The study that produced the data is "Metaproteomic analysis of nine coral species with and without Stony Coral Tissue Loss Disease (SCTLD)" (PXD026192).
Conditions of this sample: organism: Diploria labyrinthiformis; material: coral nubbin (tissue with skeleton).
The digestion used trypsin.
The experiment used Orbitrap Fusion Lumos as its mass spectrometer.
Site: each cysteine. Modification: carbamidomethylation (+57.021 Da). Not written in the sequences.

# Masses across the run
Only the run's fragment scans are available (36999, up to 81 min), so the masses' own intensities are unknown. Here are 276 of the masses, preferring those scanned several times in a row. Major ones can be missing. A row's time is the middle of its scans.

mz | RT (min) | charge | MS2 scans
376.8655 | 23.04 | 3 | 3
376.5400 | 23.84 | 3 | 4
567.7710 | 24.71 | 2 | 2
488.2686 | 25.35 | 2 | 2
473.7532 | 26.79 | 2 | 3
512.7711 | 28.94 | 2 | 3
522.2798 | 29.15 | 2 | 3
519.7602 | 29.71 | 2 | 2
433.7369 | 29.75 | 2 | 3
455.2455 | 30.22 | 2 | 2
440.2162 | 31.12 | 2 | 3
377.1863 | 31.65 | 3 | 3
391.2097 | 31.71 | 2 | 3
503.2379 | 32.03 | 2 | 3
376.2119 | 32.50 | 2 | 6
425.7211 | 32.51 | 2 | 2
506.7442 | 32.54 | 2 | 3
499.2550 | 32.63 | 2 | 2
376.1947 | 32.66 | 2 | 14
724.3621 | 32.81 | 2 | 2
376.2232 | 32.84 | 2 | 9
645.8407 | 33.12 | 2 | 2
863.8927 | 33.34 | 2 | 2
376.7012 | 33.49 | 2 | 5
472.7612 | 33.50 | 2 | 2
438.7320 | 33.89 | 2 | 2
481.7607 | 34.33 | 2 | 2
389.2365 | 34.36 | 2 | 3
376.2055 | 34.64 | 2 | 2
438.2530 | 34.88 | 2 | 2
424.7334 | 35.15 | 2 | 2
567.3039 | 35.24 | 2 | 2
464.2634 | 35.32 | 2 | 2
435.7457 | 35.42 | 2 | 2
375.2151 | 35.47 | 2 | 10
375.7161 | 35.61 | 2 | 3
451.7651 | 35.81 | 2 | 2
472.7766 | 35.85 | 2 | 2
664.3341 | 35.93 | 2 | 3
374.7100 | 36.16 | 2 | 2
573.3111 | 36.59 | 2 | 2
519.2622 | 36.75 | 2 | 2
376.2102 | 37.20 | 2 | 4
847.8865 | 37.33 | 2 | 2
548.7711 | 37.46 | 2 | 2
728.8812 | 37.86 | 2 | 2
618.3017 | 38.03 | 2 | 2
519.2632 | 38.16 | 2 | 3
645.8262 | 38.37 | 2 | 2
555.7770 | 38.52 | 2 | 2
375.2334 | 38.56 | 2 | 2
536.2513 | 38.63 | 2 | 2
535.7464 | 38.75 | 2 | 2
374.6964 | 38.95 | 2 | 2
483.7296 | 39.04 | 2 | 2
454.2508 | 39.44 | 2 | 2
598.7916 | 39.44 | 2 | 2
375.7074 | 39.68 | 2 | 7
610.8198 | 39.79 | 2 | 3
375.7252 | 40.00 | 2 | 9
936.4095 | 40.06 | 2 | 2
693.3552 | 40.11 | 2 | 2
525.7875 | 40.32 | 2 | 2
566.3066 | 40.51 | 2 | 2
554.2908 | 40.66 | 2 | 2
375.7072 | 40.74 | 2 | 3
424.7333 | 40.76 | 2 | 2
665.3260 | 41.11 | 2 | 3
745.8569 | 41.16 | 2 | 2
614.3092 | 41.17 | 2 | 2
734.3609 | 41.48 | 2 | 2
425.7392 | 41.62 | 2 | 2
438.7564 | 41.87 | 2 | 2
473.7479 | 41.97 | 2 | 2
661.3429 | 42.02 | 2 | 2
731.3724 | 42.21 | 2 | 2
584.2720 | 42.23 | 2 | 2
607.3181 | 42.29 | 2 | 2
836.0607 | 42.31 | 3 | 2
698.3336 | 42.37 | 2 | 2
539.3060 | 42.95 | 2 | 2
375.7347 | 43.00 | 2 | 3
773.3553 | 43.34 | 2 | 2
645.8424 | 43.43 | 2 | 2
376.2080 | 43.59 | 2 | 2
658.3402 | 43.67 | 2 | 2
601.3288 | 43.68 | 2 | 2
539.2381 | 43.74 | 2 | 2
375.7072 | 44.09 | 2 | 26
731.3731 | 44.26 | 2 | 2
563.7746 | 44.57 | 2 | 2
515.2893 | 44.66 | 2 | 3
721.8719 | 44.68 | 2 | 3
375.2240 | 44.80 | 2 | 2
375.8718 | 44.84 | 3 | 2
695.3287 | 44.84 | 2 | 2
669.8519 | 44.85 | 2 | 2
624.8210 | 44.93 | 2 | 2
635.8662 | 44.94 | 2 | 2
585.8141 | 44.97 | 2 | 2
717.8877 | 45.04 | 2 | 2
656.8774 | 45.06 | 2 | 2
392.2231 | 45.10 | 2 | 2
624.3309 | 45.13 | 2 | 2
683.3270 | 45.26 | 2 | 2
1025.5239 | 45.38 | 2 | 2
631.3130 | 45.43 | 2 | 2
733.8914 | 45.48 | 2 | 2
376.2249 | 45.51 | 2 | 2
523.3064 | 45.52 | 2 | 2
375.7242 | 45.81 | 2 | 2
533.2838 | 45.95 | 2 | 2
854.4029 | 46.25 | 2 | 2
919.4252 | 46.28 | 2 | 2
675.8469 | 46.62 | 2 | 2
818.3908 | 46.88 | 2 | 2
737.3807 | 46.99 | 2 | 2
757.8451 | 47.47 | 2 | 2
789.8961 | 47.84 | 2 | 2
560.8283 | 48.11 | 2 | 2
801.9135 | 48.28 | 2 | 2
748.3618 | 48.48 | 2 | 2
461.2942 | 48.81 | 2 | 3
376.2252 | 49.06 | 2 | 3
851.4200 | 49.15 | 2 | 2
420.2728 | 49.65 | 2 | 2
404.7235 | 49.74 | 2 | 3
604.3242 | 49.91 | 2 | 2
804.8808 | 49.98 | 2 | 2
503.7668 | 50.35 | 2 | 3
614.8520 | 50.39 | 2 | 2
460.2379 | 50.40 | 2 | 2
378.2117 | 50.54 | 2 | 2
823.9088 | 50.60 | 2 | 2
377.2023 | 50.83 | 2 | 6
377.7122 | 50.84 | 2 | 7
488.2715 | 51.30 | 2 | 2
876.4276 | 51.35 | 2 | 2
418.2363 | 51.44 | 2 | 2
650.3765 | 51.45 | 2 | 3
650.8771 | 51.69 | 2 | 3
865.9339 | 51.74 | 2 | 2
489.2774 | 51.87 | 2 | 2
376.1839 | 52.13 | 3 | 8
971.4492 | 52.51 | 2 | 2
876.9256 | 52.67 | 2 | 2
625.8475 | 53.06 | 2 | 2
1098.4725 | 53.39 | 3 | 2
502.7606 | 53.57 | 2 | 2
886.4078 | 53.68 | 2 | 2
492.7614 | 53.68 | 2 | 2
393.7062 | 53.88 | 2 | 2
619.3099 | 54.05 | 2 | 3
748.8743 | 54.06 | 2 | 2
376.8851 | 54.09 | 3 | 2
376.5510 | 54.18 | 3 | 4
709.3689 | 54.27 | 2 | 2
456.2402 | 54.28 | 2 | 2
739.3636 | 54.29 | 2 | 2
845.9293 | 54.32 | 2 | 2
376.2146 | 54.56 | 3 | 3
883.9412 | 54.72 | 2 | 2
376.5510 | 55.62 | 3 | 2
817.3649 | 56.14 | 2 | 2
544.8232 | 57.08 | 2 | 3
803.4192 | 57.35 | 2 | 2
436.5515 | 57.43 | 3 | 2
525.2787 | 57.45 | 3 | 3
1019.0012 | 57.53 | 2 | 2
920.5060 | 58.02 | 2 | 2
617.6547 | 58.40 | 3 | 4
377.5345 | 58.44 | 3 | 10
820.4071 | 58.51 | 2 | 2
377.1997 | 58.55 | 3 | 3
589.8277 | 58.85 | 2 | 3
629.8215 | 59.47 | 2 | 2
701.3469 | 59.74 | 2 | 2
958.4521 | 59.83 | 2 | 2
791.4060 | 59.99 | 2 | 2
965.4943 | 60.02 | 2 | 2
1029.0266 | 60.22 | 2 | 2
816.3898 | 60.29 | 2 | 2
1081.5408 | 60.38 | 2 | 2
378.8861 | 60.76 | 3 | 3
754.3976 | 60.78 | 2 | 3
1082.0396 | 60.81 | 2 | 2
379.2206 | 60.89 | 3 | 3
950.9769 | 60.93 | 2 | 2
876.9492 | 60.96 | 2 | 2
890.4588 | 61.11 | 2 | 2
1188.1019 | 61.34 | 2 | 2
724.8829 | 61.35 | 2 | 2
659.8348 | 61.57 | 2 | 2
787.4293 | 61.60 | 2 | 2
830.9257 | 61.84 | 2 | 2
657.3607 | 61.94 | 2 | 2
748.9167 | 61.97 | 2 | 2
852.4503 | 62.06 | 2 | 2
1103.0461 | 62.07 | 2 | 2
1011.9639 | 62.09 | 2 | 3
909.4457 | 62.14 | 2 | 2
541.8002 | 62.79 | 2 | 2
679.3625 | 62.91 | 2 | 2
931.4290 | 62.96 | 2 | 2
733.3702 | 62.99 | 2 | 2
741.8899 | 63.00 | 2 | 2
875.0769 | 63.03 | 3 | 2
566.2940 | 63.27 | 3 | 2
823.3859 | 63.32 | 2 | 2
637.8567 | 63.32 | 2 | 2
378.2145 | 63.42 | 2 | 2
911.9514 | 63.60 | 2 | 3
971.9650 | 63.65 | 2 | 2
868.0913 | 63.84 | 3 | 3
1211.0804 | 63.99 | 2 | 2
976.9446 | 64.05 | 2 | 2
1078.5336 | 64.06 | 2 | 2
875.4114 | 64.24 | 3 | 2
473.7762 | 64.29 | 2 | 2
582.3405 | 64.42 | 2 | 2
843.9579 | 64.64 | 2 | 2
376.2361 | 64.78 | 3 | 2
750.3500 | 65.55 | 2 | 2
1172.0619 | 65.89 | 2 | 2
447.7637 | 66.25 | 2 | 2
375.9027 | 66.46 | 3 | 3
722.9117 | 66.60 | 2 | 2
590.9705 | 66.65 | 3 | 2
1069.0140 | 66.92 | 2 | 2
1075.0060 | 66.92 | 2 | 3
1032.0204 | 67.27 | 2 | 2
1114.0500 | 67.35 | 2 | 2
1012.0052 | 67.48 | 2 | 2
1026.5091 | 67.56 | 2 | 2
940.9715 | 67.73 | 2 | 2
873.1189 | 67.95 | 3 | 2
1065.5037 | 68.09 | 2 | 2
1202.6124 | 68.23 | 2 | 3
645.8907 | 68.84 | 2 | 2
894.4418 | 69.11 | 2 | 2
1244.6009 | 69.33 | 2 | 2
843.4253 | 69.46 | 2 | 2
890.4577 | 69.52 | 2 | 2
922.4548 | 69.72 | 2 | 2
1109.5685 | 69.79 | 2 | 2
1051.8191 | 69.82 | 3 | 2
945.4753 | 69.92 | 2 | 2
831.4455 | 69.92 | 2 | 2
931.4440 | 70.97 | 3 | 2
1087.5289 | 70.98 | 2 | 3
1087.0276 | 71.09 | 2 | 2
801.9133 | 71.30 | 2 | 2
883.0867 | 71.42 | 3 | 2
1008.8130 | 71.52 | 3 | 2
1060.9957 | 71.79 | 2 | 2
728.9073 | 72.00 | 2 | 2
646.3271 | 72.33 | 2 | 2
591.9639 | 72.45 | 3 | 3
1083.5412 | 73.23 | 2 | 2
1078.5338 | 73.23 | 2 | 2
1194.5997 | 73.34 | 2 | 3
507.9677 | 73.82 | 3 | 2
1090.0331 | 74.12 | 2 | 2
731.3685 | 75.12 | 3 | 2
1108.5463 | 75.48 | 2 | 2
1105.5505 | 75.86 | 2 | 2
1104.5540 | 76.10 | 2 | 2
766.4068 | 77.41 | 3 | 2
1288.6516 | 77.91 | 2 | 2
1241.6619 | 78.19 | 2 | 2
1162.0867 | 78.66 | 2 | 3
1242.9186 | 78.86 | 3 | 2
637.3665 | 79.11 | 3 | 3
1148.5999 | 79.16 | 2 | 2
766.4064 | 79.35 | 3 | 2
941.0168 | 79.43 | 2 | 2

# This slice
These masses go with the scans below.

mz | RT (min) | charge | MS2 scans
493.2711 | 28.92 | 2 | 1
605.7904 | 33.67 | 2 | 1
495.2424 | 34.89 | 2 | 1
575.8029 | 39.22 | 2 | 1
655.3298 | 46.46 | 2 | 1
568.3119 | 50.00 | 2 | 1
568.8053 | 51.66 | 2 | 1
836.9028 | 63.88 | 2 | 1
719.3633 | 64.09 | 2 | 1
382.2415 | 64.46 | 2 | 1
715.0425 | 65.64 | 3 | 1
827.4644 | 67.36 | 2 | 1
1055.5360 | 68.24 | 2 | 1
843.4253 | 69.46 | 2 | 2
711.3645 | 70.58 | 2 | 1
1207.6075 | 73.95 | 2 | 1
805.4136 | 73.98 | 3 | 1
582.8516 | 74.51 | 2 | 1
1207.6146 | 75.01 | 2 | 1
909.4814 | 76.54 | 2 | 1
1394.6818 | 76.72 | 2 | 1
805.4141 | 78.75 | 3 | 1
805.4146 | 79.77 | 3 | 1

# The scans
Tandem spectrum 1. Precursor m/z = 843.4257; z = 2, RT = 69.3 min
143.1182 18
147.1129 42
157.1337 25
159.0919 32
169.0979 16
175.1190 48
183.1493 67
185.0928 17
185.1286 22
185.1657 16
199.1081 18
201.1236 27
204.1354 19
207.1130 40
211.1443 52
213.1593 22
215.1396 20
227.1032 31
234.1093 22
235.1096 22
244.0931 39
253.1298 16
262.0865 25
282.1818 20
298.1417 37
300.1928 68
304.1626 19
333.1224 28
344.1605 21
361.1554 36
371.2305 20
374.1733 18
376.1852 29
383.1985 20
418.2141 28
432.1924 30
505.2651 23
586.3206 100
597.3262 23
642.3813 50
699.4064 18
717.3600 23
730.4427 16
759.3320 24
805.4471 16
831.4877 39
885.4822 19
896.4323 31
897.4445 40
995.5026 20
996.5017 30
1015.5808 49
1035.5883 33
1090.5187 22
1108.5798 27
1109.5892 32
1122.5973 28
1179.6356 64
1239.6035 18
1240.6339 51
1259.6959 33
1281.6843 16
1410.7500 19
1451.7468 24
Assigned peaks: 175.1190 is y(1), 304.1626 is y(2), 730.4427 is y(6), 831.4877 is y(7), 1035.5883 is y(9), 1122.5973 is y(10), 1179.6356 is y(11), 1451.7468 is y(15), 235.1096 is b(2), 717.3600 is y(15)-H2O++, 207.1130 is a(2)
Putative peptide: SFGGGTGSGFTSLLLER 0.99

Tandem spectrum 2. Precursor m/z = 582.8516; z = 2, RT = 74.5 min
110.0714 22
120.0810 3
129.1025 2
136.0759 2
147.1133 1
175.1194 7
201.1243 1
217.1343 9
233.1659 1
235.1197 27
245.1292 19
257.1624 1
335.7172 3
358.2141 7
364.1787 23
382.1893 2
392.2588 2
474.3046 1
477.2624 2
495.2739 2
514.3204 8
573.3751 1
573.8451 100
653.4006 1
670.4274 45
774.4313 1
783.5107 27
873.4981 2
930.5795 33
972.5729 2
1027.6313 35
Assigned peaks: 175.1194 is y(1), 930.5795 is y(8), 1027.6313 is y(9), 514.3204 is y(9)++, 235.1197 is b(2), 257.1624 is y(2)-NH3, 873.4981 is b(8)-H2O, 972.5729 is b(9)-H2O, 573.8451 is parent-H2O++, 110.0714 is immonium H, 136.0759 is immonium Y
Putative peptide: HPLPVLAYVR 0.55 or none of these 0.45

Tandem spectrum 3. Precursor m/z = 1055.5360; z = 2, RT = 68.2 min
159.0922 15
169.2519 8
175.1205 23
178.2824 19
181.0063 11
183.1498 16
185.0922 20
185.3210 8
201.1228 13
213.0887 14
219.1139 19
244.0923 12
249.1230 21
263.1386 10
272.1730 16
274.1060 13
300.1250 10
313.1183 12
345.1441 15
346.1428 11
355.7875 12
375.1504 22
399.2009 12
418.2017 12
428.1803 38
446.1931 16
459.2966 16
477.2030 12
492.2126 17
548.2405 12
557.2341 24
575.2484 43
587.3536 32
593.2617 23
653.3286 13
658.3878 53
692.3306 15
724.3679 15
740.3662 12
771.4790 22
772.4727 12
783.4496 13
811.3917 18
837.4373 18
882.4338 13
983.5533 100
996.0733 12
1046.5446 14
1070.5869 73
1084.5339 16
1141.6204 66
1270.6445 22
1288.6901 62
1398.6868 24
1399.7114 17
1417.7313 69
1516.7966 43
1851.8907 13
Assigned peaks: 459.2966 is y(4), 587.3536 is y(5), 658.3878 is y(6), 771.4790 is y(7), 983.5533 is y(9), 1070.5869 is y(10), 1141.6204 is y(11), 1288.6901 is y(12), 1417.7313 is y(13), 1516.7966 is y(14), 375.1504 is b(4), 446.1931 is b(5), 593.2617 is b(6), 692.3306 is b(7), 1399.7114 is y(13)-H2O, 185.0922 is b(2)-H2O, 428.1803 is b(5)-H2O, 575.2484 is b(6)-H2O, 213.0887 is internal PD, 219.1139 is internal AF, 244.0923 is internal GDA, 274.1060 is internal TGD, 345.1441 is internal TGDA, 399.2009 is internal AQQA, 653.3286 is internal PDIAQQ
Putative peptide: TTGDAFVEFASPDIAQQALK at M+1 0.99

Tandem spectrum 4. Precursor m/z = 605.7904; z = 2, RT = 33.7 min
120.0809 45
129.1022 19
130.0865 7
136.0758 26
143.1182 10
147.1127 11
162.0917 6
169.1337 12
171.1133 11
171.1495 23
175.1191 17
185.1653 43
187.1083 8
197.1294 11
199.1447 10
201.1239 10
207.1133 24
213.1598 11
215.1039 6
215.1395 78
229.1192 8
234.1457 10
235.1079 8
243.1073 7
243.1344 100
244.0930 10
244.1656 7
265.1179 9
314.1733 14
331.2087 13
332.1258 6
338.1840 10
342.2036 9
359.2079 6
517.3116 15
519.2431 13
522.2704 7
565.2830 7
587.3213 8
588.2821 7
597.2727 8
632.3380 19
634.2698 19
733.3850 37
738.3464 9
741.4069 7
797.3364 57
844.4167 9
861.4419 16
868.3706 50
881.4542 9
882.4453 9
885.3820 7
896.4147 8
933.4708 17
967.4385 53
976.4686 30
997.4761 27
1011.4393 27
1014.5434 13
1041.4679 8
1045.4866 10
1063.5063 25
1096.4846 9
Assigned peaks: 175.1191 is y(1), 331.2087 is y(3), 517.3116 is y(5), 632.3380 is y(6), 733.3850 is y(7), 861.4419 is y(8), 976.4686 is y(9), 1063.5063 is y(10), 235.1079 is b(2), 844.4167 is y(8)-NH3, 1045.4866 is y(10)-H2O, 332.1258 is b(3)-H2O, 207.1133 is a(2), 597.2727 is parent-NH3++, 120.0809 is immonium F
Putative peptide: FSDQTDSVGVR 0.99

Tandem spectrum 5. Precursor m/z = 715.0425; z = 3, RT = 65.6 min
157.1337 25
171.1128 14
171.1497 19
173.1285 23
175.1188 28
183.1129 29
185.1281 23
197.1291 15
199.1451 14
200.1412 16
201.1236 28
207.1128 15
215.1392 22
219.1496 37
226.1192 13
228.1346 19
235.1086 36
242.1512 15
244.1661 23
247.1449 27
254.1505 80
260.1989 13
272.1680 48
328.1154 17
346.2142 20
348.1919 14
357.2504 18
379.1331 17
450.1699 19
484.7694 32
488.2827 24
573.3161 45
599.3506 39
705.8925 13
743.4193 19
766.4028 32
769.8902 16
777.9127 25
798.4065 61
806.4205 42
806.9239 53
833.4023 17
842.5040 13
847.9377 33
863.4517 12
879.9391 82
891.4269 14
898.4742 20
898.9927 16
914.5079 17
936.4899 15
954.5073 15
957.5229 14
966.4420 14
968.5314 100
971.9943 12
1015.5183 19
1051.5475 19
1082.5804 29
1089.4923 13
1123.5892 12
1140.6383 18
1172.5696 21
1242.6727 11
Assigned peaks: 260.1989 is y(2), 842.5040 is y(7), 957.5229 is y(8), 769.8902 is y(13)++, 798.4065 is y(14)++, 879.9391 is y(15)++, 936.4899 is y(16)++, 971.9943 is y(17)++, 1015.5183 is y(18)++, 201.1236 is b(2), 599.3506 is y(5)-H2O, 766.4028 is y(14)-CH4SO++, 847.9377 is y(15)-CH4SO++, 183.1129 is b(2)-H2O, 254.1505 is b(3)-H2O, 173.1285 is a(2), 244.1661 is a(3), 348.1919 is internal AIY
Putative peptide: LSAIYGGTYM[+15.9949]LDKPIEDIK 0.99

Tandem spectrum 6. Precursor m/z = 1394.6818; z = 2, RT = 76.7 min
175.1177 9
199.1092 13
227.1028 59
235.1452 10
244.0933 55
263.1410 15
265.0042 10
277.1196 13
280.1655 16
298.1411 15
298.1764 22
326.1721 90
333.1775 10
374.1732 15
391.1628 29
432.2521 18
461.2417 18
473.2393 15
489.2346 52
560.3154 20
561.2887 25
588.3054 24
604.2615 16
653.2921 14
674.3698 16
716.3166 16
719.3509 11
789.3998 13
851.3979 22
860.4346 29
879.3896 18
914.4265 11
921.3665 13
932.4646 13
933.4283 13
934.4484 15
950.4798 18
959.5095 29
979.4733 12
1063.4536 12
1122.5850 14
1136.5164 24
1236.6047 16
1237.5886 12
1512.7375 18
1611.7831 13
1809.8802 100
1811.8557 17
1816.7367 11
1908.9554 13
Assigned peaks: 333.1775 is y(3), 432.2521 is y(4), 561.2887 is y(5), 674.3698 is y(6), 789.3998 is y(7), 860.4346 is y(8), 959.5095 is y(9), 1122.5850 is y(10), 1236.6047 is y(11), 1512.7375 is y(13), 1611.7831 is y(14), 1809.8802 is y(16), 1908.9554 is y(17), 244.0933 is b(2), 391.1628 is b(3), 716.3166 is b(6), 879.3896 is b(7), 851.3979 is a(7), 280.1655 is internal VPT-H2O, 298.1764 is internal VPT, 326.1721 is internal PEV, 374.1732 is internal FPE, 461.2417 is internal YVPT, 473.2393 is internal FPEV, 489.2346 is internal PEVY, 588.3054 is internal PEVYV
Putative peptide: DQFPEVYVPTVFENYVADIEVEGK at M+1 0.90

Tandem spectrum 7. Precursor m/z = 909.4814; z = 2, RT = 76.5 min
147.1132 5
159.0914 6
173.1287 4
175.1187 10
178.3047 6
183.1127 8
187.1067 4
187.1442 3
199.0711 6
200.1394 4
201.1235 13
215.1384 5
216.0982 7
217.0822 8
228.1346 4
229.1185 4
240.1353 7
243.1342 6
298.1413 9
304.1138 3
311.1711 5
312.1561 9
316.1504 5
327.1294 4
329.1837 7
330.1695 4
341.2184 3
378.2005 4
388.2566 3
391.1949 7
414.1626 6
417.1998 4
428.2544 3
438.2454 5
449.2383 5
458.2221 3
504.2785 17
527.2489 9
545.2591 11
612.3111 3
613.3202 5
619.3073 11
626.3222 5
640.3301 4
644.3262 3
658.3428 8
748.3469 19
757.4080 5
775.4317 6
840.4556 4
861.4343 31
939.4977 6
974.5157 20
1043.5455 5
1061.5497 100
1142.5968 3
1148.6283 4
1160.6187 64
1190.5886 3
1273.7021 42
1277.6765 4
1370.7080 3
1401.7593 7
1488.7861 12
Assigned peaks: 175.1187 is y(1), 391.1949 is y(3), 619.3073 is y(5), 748.3469 is y(6), 861.4343 is y(7), 974.5157 is y(8), 1061.5497 is y(9), 1160.6187 is y(10), 1273.7021 is y(11), 1401.7593 is y(12), 1488.7861 is y(13), 201.1235 is b(2), 330.1695 is b(3), 417.1998 is b(4), 545.2591 is b(5), 658.3428 is b(6), 757.4080 is b(7), 1043.5455 is y(9)-H2O, 1142.5968 is y(10)-H2O, 183.1127 is b(2)-H2O, 312.1561 is b(3)-H2O, 527.2489 is b(5)-H2O, 640.3301 is b(6)-H2O, 173.1287 is a(2), 187.1067 is internal VS, 199.0711 is internal SE-H2O, 215.1384 is internal LQ[+0.9840]-CO, 216.0982 is internal SQ, 217.0822 is internal SE, 229.1185 is internal EV, 243.1342 is internal LQ[+0.9840], 298.1413 is internal EVS-H2O, 304.1138 is internal SES, 311.1711 is internal SQL-H2O, 316.1504 is internal EVS, 329.1837 is internal SQL, 341.2184 is internal QLV, 428.2544 is internal SQLV, 458.2221 is internal ESQL
Putative peptide: LSESQLVSLLQ[+0.9840]EVSER 0.99

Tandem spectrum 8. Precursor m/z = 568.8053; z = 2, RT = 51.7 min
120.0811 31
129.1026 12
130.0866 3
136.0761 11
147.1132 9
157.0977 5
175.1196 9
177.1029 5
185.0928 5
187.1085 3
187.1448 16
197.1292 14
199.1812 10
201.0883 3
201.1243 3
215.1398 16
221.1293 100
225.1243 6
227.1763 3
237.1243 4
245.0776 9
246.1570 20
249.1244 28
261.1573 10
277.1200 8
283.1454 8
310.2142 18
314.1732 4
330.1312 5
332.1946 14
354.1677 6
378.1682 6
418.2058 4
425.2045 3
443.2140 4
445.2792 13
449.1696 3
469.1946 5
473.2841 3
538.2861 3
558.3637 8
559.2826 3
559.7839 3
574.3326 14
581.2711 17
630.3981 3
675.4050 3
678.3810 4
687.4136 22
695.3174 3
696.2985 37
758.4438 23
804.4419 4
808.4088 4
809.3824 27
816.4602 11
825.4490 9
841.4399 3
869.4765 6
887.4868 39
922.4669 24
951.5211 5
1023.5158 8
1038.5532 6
Assigned peaks: 175.1196 is y(1), 246.1570 is y(2), 418.2058 is y(4), 581.2711 is y(5), 696.2985 is y(6), 809.3824 is y(7), 922.4669 is y(8), 1023.5158 is y(9), 215.1398 is b(2), 197.1292 is b(2)-H2O, 310.2142 is b(3)-H2O, 187.1448 is a(2), 136.0761 is immonium Y
Putative peptide: LTLIDYGN[+0.9840]AR 0.98

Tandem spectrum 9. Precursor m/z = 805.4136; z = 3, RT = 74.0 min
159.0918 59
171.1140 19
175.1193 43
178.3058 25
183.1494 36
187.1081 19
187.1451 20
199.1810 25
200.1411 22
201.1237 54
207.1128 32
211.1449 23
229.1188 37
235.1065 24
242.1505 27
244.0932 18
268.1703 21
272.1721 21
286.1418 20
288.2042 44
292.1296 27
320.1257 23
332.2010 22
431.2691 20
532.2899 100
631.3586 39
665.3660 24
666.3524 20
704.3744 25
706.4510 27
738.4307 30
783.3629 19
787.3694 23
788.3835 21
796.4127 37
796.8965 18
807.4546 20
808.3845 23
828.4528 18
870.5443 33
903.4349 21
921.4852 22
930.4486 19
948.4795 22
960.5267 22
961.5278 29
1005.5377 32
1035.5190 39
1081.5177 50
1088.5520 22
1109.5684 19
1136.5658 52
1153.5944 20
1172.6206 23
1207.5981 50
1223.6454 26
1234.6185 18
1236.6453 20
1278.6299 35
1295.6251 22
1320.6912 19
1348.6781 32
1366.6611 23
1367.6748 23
Assigned peaks: 431.2691 is y(4), 665.3660 is y(6), 1081.5177 is y(10), 1295.6251 is y(12), 1366.6611 is y(13), 235.1065 is b(2), 292.1296 is b(3), 1234.6185 is b(13), 200.1411 is y(2)-H2O, 201.1237 is y(2)-NH3, 828.4528 is b(9)-H2O, 207.1128 is a(2), 1367.6748 is y(13) M+1
Putative peptide: SFGVAATLVTTADVSDDVAYNVAK 0.85 or none of these 0.15

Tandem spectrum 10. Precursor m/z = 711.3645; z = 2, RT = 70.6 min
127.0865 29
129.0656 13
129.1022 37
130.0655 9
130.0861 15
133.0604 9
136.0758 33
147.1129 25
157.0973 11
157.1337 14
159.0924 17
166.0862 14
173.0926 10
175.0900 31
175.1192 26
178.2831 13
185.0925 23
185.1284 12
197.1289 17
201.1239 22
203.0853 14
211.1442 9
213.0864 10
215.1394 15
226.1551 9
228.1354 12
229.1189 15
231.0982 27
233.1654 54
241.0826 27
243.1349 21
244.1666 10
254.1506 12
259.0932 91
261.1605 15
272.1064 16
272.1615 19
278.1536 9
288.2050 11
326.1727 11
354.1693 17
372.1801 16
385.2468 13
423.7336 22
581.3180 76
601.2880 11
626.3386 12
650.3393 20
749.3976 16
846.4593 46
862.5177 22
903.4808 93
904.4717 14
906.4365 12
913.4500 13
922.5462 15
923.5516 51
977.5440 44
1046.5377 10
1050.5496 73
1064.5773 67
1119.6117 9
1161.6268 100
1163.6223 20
Assigned peaks: 147.1129 is y(1), 278.1536 is y(2), 650.3393 is y(5), 846.4593 is y(7), 423.7336 is y(7)++, 903.4808 is y(8), 1050.5496 is y(9), 259.0932 is b(2), 372.1801 is b(3), 129.1022 is y(1)-H2O, 130.0861 is y(1)-NH3, 241.0826 is b(2)-H2O, 354.1693 is b(3)-H2O, 231.0982 is a(2), 254.1506 is internal GPV
Putative peptide: EEIFGPVMQIMK 0.99

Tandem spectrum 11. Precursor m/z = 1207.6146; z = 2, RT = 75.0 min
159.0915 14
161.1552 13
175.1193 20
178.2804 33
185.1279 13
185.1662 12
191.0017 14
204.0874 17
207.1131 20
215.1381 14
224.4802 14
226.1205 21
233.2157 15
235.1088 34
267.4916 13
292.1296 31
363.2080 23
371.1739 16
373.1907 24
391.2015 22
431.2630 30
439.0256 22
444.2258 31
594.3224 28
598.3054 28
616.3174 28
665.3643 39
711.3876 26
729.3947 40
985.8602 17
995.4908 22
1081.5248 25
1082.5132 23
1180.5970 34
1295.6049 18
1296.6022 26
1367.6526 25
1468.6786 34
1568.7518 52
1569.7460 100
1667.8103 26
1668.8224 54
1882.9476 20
The same neutral mass as scan 9, in a different charge state. The peaks in common include that scan's b(2), b(3), y(4), y(6), y(10) and y(12).
Assigned peaks: 431.2630 is y(4), 594.3224 is y(5), 665.3643 is y(6), 1081.5248 is y(10), 1180.5970 is y(11), 1295.6049 is y(12), 1568.7518 is y(15), 1667.8103 is y(16), 235.1088 is b(2), 292.1296 is b(3), 391.2015 is b(4), 373.1907 is b(4)-H2O, 444.2258 is b(5)-H2O, 616.3174 is b(7)-H2O, 729.3947 is b(8)-H2O, 207.1131 is a(2), 215.1381 is internal TL, 1296.6022 is y(12) M+1
Putative peptide: SFGVAATLVTTADVSDDVAYNVAK 0.90

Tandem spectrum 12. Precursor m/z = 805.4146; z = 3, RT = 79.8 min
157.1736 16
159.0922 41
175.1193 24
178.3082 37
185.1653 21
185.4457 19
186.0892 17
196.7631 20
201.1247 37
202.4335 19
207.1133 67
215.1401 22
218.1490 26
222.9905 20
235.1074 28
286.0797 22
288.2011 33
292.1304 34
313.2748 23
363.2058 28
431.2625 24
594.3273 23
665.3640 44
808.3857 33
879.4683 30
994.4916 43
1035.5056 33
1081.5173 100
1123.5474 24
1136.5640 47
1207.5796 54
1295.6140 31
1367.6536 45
The same precursor as scan 9, but 6 min later. The peaks in common include that scan's b(2), b(3), y(4), y(6), y(10) and y(12).
Assigned peaks: 218.1490 is y(2), 431.2625 is y(4), 594.3273 is y(5), 665.3640 is y(6), 879.4683 is y(8), 994.4916 is y(9), 1081.5173 is y(10), 1295.6140 is y(12), 235.1074 is b(2), 292.1304 is b(3), 201.1247 is y(2)-NH3, 207.1133 is a(2), 215.1401 is internal TL
Putative peptide: SFGVAATLVTTADVSDDVAYNVAK 0.90

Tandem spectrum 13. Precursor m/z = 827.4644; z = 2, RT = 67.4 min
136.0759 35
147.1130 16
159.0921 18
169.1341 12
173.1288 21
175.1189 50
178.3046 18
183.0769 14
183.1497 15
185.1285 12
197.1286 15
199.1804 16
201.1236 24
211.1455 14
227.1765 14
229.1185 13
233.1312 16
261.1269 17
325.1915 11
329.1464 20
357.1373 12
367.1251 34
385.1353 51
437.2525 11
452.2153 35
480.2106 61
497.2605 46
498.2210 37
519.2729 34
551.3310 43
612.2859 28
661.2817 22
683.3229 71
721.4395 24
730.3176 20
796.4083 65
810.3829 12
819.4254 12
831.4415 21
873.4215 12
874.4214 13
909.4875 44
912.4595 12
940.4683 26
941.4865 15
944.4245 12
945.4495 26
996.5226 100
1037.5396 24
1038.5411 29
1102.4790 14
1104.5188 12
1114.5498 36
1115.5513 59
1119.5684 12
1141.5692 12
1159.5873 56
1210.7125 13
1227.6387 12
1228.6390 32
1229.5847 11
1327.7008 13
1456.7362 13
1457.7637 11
Assigned peaks: no assignments
Putative peptide: unidentified

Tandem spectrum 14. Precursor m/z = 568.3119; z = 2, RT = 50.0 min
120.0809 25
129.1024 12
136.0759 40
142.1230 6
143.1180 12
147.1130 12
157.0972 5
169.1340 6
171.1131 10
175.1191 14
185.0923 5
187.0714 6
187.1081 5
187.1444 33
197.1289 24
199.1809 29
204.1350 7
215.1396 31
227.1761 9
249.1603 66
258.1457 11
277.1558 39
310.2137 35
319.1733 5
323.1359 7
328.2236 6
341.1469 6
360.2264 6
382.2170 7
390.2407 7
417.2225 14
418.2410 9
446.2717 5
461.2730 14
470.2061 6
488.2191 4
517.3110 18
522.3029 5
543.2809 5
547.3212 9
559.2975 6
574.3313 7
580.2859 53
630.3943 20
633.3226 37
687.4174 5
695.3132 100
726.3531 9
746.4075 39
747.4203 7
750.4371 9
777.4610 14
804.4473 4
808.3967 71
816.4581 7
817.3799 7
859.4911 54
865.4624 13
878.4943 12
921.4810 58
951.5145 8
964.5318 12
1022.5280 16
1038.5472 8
Against scan 8, this peptide measures about 0.99 Da lighter. Shared peaks include that scan's b(2) and y(1). Moved by the same mass: scan 8's y(4) to 417.2225, y(5) to 580.2859, y(6) to 695.3132, y(7) to 808.3967, y(8) to 921.4810.
Assigned peaks: 175.1191 is y(1), 417.2225 is y(4), 580.2859 is y(5), 695.3132 is y(6), 808.3967 is y(7), 921.4810 is y(8), 1022.5280 is y(9), 215.1396 is b(2), 328.2236 is b(3), 197.1289 is b(2)-H2O, 310.2137 is b(3)-H2O, 187.1444 is a(2), 199.1809 is internal LI-CO, 227.1761 is internal LI, 136.0759 is immonium Y
Putative peptide: LTLIDYGNAR 0.99

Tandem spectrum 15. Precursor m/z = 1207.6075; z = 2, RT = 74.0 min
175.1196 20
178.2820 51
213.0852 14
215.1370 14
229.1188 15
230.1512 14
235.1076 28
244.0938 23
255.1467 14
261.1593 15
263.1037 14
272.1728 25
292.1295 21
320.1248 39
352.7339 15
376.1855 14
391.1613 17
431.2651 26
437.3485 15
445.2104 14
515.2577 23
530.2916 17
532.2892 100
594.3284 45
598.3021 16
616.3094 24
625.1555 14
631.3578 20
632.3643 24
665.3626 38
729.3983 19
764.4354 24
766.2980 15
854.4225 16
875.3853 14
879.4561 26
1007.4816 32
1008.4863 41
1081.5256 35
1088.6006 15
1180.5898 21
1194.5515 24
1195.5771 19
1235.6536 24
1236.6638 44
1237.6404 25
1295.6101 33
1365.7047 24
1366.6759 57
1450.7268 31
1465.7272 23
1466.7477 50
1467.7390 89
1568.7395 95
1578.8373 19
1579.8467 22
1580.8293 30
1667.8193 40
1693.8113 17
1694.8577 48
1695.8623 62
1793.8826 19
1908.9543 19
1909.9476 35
The same precursor as scan 11. The peaks in common include scan 11's y(4), y(5), y(6), y(10), y(11), y(12), y(15) and y(16).
Assigned peaks: 431.2651 is y(4), 594.3284 is y(5), 665.3626 is y(6), 764.4354 is y(7), 879.4561 is y(8), 1081.5256 is y(10), 1180.5898 is y(11), 1295.6101 is y(12), 1568.7395 is y(15), 1667.8193 is y(16), 235.1076 is b(2), 292.1295 is b(3), 515.2577 is b(6)-H2O, 616.3094 is b(7)-H2O, 729.3983 is b(8)-H2O
Putative peptide: SFGVAATLVTTADVSDDVAYNVAK 0.90

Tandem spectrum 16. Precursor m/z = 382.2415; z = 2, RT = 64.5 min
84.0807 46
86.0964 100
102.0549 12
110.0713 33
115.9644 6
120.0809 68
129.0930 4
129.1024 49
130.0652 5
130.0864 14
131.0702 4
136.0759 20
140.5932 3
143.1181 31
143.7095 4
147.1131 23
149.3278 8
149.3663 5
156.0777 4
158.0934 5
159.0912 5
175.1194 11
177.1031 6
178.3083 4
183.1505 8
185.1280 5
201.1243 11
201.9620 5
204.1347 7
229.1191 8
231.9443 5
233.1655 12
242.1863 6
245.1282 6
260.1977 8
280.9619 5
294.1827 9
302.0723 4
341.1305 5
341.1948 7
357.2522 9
Assigned peaks: no assignments
Putative peptide: no confident match

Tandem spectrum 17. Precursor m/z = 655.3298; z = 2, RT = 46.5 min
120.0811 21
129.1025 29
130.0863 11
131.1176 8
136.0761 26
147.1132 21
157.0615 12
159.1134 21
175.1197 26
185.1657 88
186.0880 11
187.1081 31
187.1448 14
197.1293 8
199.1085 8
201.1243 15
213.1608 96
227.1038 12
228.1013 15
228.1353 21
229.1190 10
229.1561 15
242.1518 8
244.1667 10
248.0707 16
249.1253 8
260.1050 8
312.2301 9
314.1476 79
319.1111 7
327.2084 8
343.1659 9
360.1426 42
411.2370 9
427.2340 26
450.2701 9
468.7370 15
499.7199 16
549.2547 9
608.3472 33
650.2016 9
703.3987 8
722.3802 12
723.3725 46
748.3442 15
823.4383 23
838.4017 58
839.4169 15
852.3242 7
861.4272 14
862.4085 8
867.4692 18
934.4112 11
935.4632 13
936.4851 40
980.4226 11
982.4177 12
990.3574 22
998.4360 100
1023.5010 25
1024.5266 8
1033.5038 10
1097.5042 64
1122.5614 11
Assigned peaks: 147.1132 is y(1), 450.2701 is y(4), 608.3472 is y(6), 723.3725 is y(7), 838.4017 is y(8), 998.4360 is y(9), 499.7199 is y(9)++, 1097.5042 is y(10), 549.2547 is y(10)++, 213.1608 is b(2), 312.2301 is b(3), 129.1025 is y(1)-H2O, 130.0863 is y(1)-NH3, 229.1561 is y(2)-NH3, 980.4226 is y(9)-H2O, 185.1657 is a(2), 120.0811 is immonium F
Putative peptide: VLVCDN[+0.9840]GTGFVK 0.99

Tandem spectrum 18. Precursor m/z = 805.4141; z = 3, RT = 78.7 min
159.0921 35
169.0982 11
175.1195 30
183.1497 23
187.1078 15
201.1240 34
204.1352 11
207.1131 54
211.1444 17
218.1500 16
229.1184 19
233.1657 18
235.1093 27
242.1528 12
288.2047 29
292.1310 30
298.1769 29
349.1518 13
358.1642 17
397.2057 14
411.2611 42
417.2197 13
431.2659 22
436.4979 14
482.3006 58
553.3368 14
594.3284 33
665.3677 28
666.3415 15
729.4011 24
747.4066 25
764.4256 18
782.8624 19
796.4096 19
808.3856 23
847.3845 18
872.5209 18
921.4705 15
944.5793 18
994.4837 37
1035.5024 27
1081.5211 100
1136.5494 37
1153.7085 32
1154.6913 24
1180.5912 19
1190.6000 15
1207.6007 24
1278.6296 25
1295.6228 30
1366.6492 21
Same precursor as scan 9, but 5 min later. The peaks in common include scan 9's b(2), b(3), y(4), y(6), y(10), y(12) and y(13).
Assigned peaks: 218.1500 is y(2), 431.2659 is y(4), 594.3284 is y(5), 665.3677 is y(6), 764.4256 is y(7), 994.4837 is y(9), 1081.5211 is y(10), 1180.5912 is y(11), 1295.6228 is y(12), 1366.6492 is y(13), 235.1093 is b(2), 292.1310 is b(3), 747.4066 is b(8), 201.1240 is y(2)-NH3, 729.4011 is b(8)-H2O, 207.1131 is a(2), 169.0982 is internal VS-H2O, 187.1078 is internal VS, 242.1528 is internal VAA, 349.1518 is internal AYN
Putative peptide: SFGVAATLVTTADVSDDVAYNVAK 0.99

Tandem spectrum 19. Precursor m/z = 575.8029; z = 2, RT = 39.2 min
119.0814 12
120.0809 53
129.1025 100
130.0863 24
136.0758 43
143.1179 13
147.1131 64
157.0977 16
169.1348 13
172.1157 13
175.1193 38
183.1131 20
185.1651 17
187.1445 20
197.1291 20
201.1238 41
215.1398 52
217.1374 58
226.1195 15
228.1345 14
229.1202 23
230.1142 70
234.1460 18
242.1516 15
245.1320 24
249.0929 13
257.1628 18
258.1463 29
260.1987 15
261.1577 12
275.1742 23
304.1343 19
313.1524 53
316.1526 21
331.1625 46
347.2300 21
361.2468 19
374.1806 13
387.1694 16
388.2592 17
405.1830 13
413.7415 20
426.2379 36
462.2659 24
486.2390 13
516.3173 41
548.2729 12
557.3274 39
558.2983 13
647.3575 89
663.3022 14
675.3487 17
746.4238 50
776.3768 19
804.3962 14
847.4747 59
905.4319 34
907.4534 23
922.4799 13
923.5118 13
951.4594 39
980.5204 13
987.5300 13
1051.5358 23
Assigned peaks: 147.1131 is y(1), 275.1742 is y(2), 388.2592 is y(3), 516.3173 is y(5), 647.3575 is y(6), 746.4238 is y(7), 847.4747 is y(8), 1051.5358 is y(10), 157.0977 is b(2), 304.1343 is b(3), 405.1830 is b(4), 130.0863 is y(1)-NH3, 257.1628 is y(2)-H2O, 258.1463 is y(2)-NH3, 987.5300 is y(10)-CH4SO, 387.1694 is b(4)-H2O, 486.2390 is b(5)-H2O, 129.1025 is a(2), 242.1516 is internal GAI
Putative peptide: VGM[+15.9949]TVMGAIQK 0.99

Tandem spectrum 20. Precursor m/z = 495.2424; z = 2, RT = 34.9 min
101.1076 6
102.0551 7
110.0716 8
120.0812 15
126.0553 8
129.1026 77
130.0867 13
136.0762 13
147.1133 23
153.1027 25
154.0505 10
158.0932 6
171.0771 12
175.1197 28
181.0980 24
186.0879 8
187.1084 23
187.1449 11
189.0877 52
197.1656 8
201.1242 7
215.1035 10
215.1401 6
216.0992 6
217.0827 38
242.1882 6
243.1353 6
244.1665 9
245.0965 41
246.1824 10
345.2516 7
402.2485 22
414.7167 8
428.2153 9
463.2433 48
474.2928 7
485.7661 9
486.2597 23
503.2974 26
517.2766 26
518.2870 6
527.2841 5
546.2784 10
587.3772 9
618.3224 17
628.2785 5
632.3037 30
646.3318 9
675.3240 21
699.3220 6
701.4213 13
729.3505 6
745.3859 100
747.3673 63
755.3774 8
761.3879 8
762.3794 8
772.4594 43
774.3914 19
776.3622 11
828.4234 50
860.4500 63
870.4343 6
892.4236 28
Assigned peaks: 175.1197 is y(1), 402.2485 is y(3), 517.2766 is y(4), 632.3037 is y(5), 745.3859 is y(6), 892.4236 is y(7), 245.0965 is b(2), 158.0932 is y(1)-NH3, 828.4234 is y(7)-CH4SO, 181.0980 is b(2)-CH4SO, 463.2433 is parent-CH4SO++
Putative peptide: PM[+15.9949]LDDLNR 0.99

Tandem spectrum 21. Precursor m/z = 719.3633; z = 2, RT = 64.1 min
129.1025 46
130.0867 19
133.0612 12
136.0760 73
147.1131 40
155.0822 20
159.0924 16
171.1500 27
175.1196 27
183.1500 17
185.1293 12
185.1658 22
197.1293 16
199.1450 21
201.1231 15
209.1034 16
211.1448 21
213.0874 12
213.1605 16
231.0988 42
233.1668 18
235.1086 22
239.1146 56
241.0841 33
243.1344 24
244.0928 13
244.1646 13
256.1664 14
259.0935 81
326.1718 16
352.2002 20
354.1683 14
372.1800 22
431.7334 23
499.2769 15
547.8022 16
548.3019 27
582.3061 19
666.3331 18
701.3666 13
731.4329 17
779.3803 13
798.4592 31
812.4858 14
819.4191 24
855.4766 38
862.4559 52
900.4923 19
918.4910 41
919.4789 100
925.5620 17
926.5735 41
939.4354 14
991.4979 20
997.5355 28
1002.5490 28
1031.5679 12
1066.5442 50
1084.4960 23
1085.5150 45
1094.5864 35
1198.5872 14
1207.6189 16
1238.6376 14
Against scan 10, the neutral mass is about 16.00 Da heavier. Shared peaks include scan 10's b(2), b(3) and y(1). Moved by the same mass, divided by the ion's charge: scan 10's y(5) to 666.3331, y(7) to 862.4559, y(7)++ to 431.7334, y(8) to 919.4789, y(9) to 1066.5442.
Assigned peaks: 147.1131 is y(1), 666.3331 is y(5), 862.4559 is y(7), 431.7334 is y(7)++, 919.4789 is y(8), 1066.5442 is y(9), 259.0935 is b(2), 372.1800 is b(3), 129.1025 is y(1)-H2O, 130.0867 is y(1)-NH3, 798.4592 is y(7)-CH4SO, 855.4766 is y(8)-CH4SO, 1002.5490 is y(9)-CH4SO, 241.0841 is b(2)-H2O, 354.1683 is b(3)-H2O, 231.0988 is a(2)
Putative peptide: EEIFGPVM[+15.9949]QIMK 0.60 or EEIFGPVMQIM[+15.9949]K 0.40

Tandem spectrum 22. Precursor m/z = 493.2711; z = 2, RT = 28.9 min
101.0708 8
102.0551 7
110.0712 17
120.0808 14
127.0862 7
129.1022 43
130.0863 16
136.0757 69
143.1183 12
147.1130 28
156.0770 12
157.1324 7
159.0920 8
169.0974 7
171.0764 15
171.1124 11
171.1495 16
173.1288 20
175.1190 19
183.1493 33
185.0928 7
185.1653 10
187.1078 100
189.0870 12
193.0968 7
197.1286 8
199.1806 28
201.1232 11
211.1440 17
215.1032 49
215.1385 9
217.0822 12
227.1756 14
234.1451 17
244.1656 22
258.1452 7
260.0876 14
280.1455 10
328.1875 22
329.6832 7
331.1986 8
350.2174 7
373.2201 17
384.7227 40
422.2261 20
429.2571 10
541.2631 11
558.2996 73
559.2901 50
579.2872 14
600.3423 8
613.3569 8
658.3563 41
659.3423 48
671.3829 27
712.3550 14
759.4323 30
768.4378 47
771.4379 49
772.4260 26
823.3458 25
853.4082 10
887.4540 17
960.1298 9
Assigned peaks: 147.1130 is y(1), 234.1451 is y(2), 422.2261 is y(4), 559.2901 is y(5), 280.1455 is y(5)++, 658.3563 is y(6), 329.6832 is y(6)++, 771.4379 is y(7), 215.1032 is b(2), 328.1875 is b(3), 129.1022 is y(1)-H2O, 130.0863 is y(1)-NH3, 187.1078 is a(2), 350.2174 is internal LVH, 110.0712 is immonium H
Putative peptide: DVLVHSTSK 0.99

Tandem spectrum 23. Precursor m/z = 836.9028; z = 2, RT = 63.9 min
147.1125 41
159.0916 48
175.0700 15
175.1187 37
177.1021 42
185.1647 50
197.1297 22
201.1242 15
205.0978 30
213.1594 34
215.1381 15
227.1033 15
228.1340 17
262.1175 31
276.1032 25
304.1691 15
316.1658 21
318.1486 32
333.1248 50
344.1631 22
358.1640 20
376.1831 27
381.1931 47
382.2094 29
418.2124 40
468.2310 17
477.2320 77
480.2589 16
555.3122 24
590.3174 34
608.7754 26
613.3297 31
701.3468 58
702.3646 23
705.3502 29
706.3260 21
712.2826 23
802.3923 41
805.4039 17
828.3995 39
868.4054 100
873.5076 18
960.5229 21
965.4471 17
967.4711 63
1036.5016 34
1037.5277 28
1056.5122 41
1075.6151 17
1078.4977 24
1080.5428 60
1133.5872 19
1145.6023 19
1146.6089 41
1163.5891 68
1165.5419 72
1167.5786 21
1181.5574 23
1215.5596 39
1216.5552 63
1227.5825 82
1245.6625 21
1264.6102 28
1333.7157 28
Assigned peaks: 147.1125 is y(1), 376.1831 is y(3), 477.2320 is y(4), 590.3174 is y(5), 705.3502 is y(6), 868.4054 is y(7), 967.4711 is y(8), 1080.5428 is y(9), 1227.5825 is y(10), 276.1032 is b(3), 333.1248 is b(4), 706.3260 is b(7), 805.4039 is b(8), 1163.5891 is y(10)-CH4SO, 382.2094 is b(5)-CH4SO, 828.3995 is parent-NH3++, 318.1486 is internal M[+15.9949]GI
Putative peptide: GAM[+15.9949]GIM[+15.9949]LVYDITNDK 0.99

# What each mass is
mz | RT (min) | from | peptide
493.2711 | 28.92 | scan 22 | DVLVHSTSK
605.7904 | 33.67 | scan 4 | FSDQTDSVGVR
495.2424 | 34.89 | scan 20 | PM[+15.9949]LDDLNR
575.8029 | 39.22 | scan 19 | VGM[+15.9949]TVMGAIQK
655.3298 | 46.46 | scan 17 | VLVCDN[+0.9840]GTGFVK
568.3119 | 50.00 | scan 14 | LTLIDYGNAR
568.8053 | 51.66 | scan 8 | LTLIDYGN[+0.9840]AR
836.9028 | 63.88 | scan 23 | GAM[+15.9949]GIM[+15.9949]LVYDITNDK
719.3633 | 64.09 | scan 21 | EEIFGPVM[+15.9949]QIMK (site uncertain)
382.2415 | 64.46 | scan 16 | unlabelled
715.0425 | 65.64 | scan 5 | LSAIYGGTYM[+15.9949]LDKPIEDIK
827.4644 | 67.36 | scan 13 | unlabelled
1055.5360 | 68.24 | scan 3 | TTGDAFVEFASPDIAQQALK at M+1
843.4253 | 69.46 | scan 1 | SFGGGTGSGFTSLLLER
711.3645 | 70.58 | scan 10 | EEIFGPVMQIMK
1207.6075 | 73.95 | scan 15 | SFGVAATLVTTADVSDDVAYNVAK
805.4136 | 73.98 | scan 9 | SFGVAATLVTTADVSDDVAYNVAK
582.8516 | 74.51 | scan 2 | HPLPVLAYVR (uncertain)
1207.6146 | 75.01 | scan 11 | SFGVAATLVTTADVSDDVAYNVAK
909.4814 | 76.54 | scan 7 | LSESQLVSLLQ[+0.9840]EVSER
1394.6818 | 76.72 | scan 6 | DQFPEVYVPTVFENYVADIEVEGK at M+1
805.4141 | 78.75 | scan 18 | SFGVAATLVTTADVSDDVAYNVAK
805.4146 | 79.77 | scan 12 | SFGVAATLVTTADVSDDVAYNVAK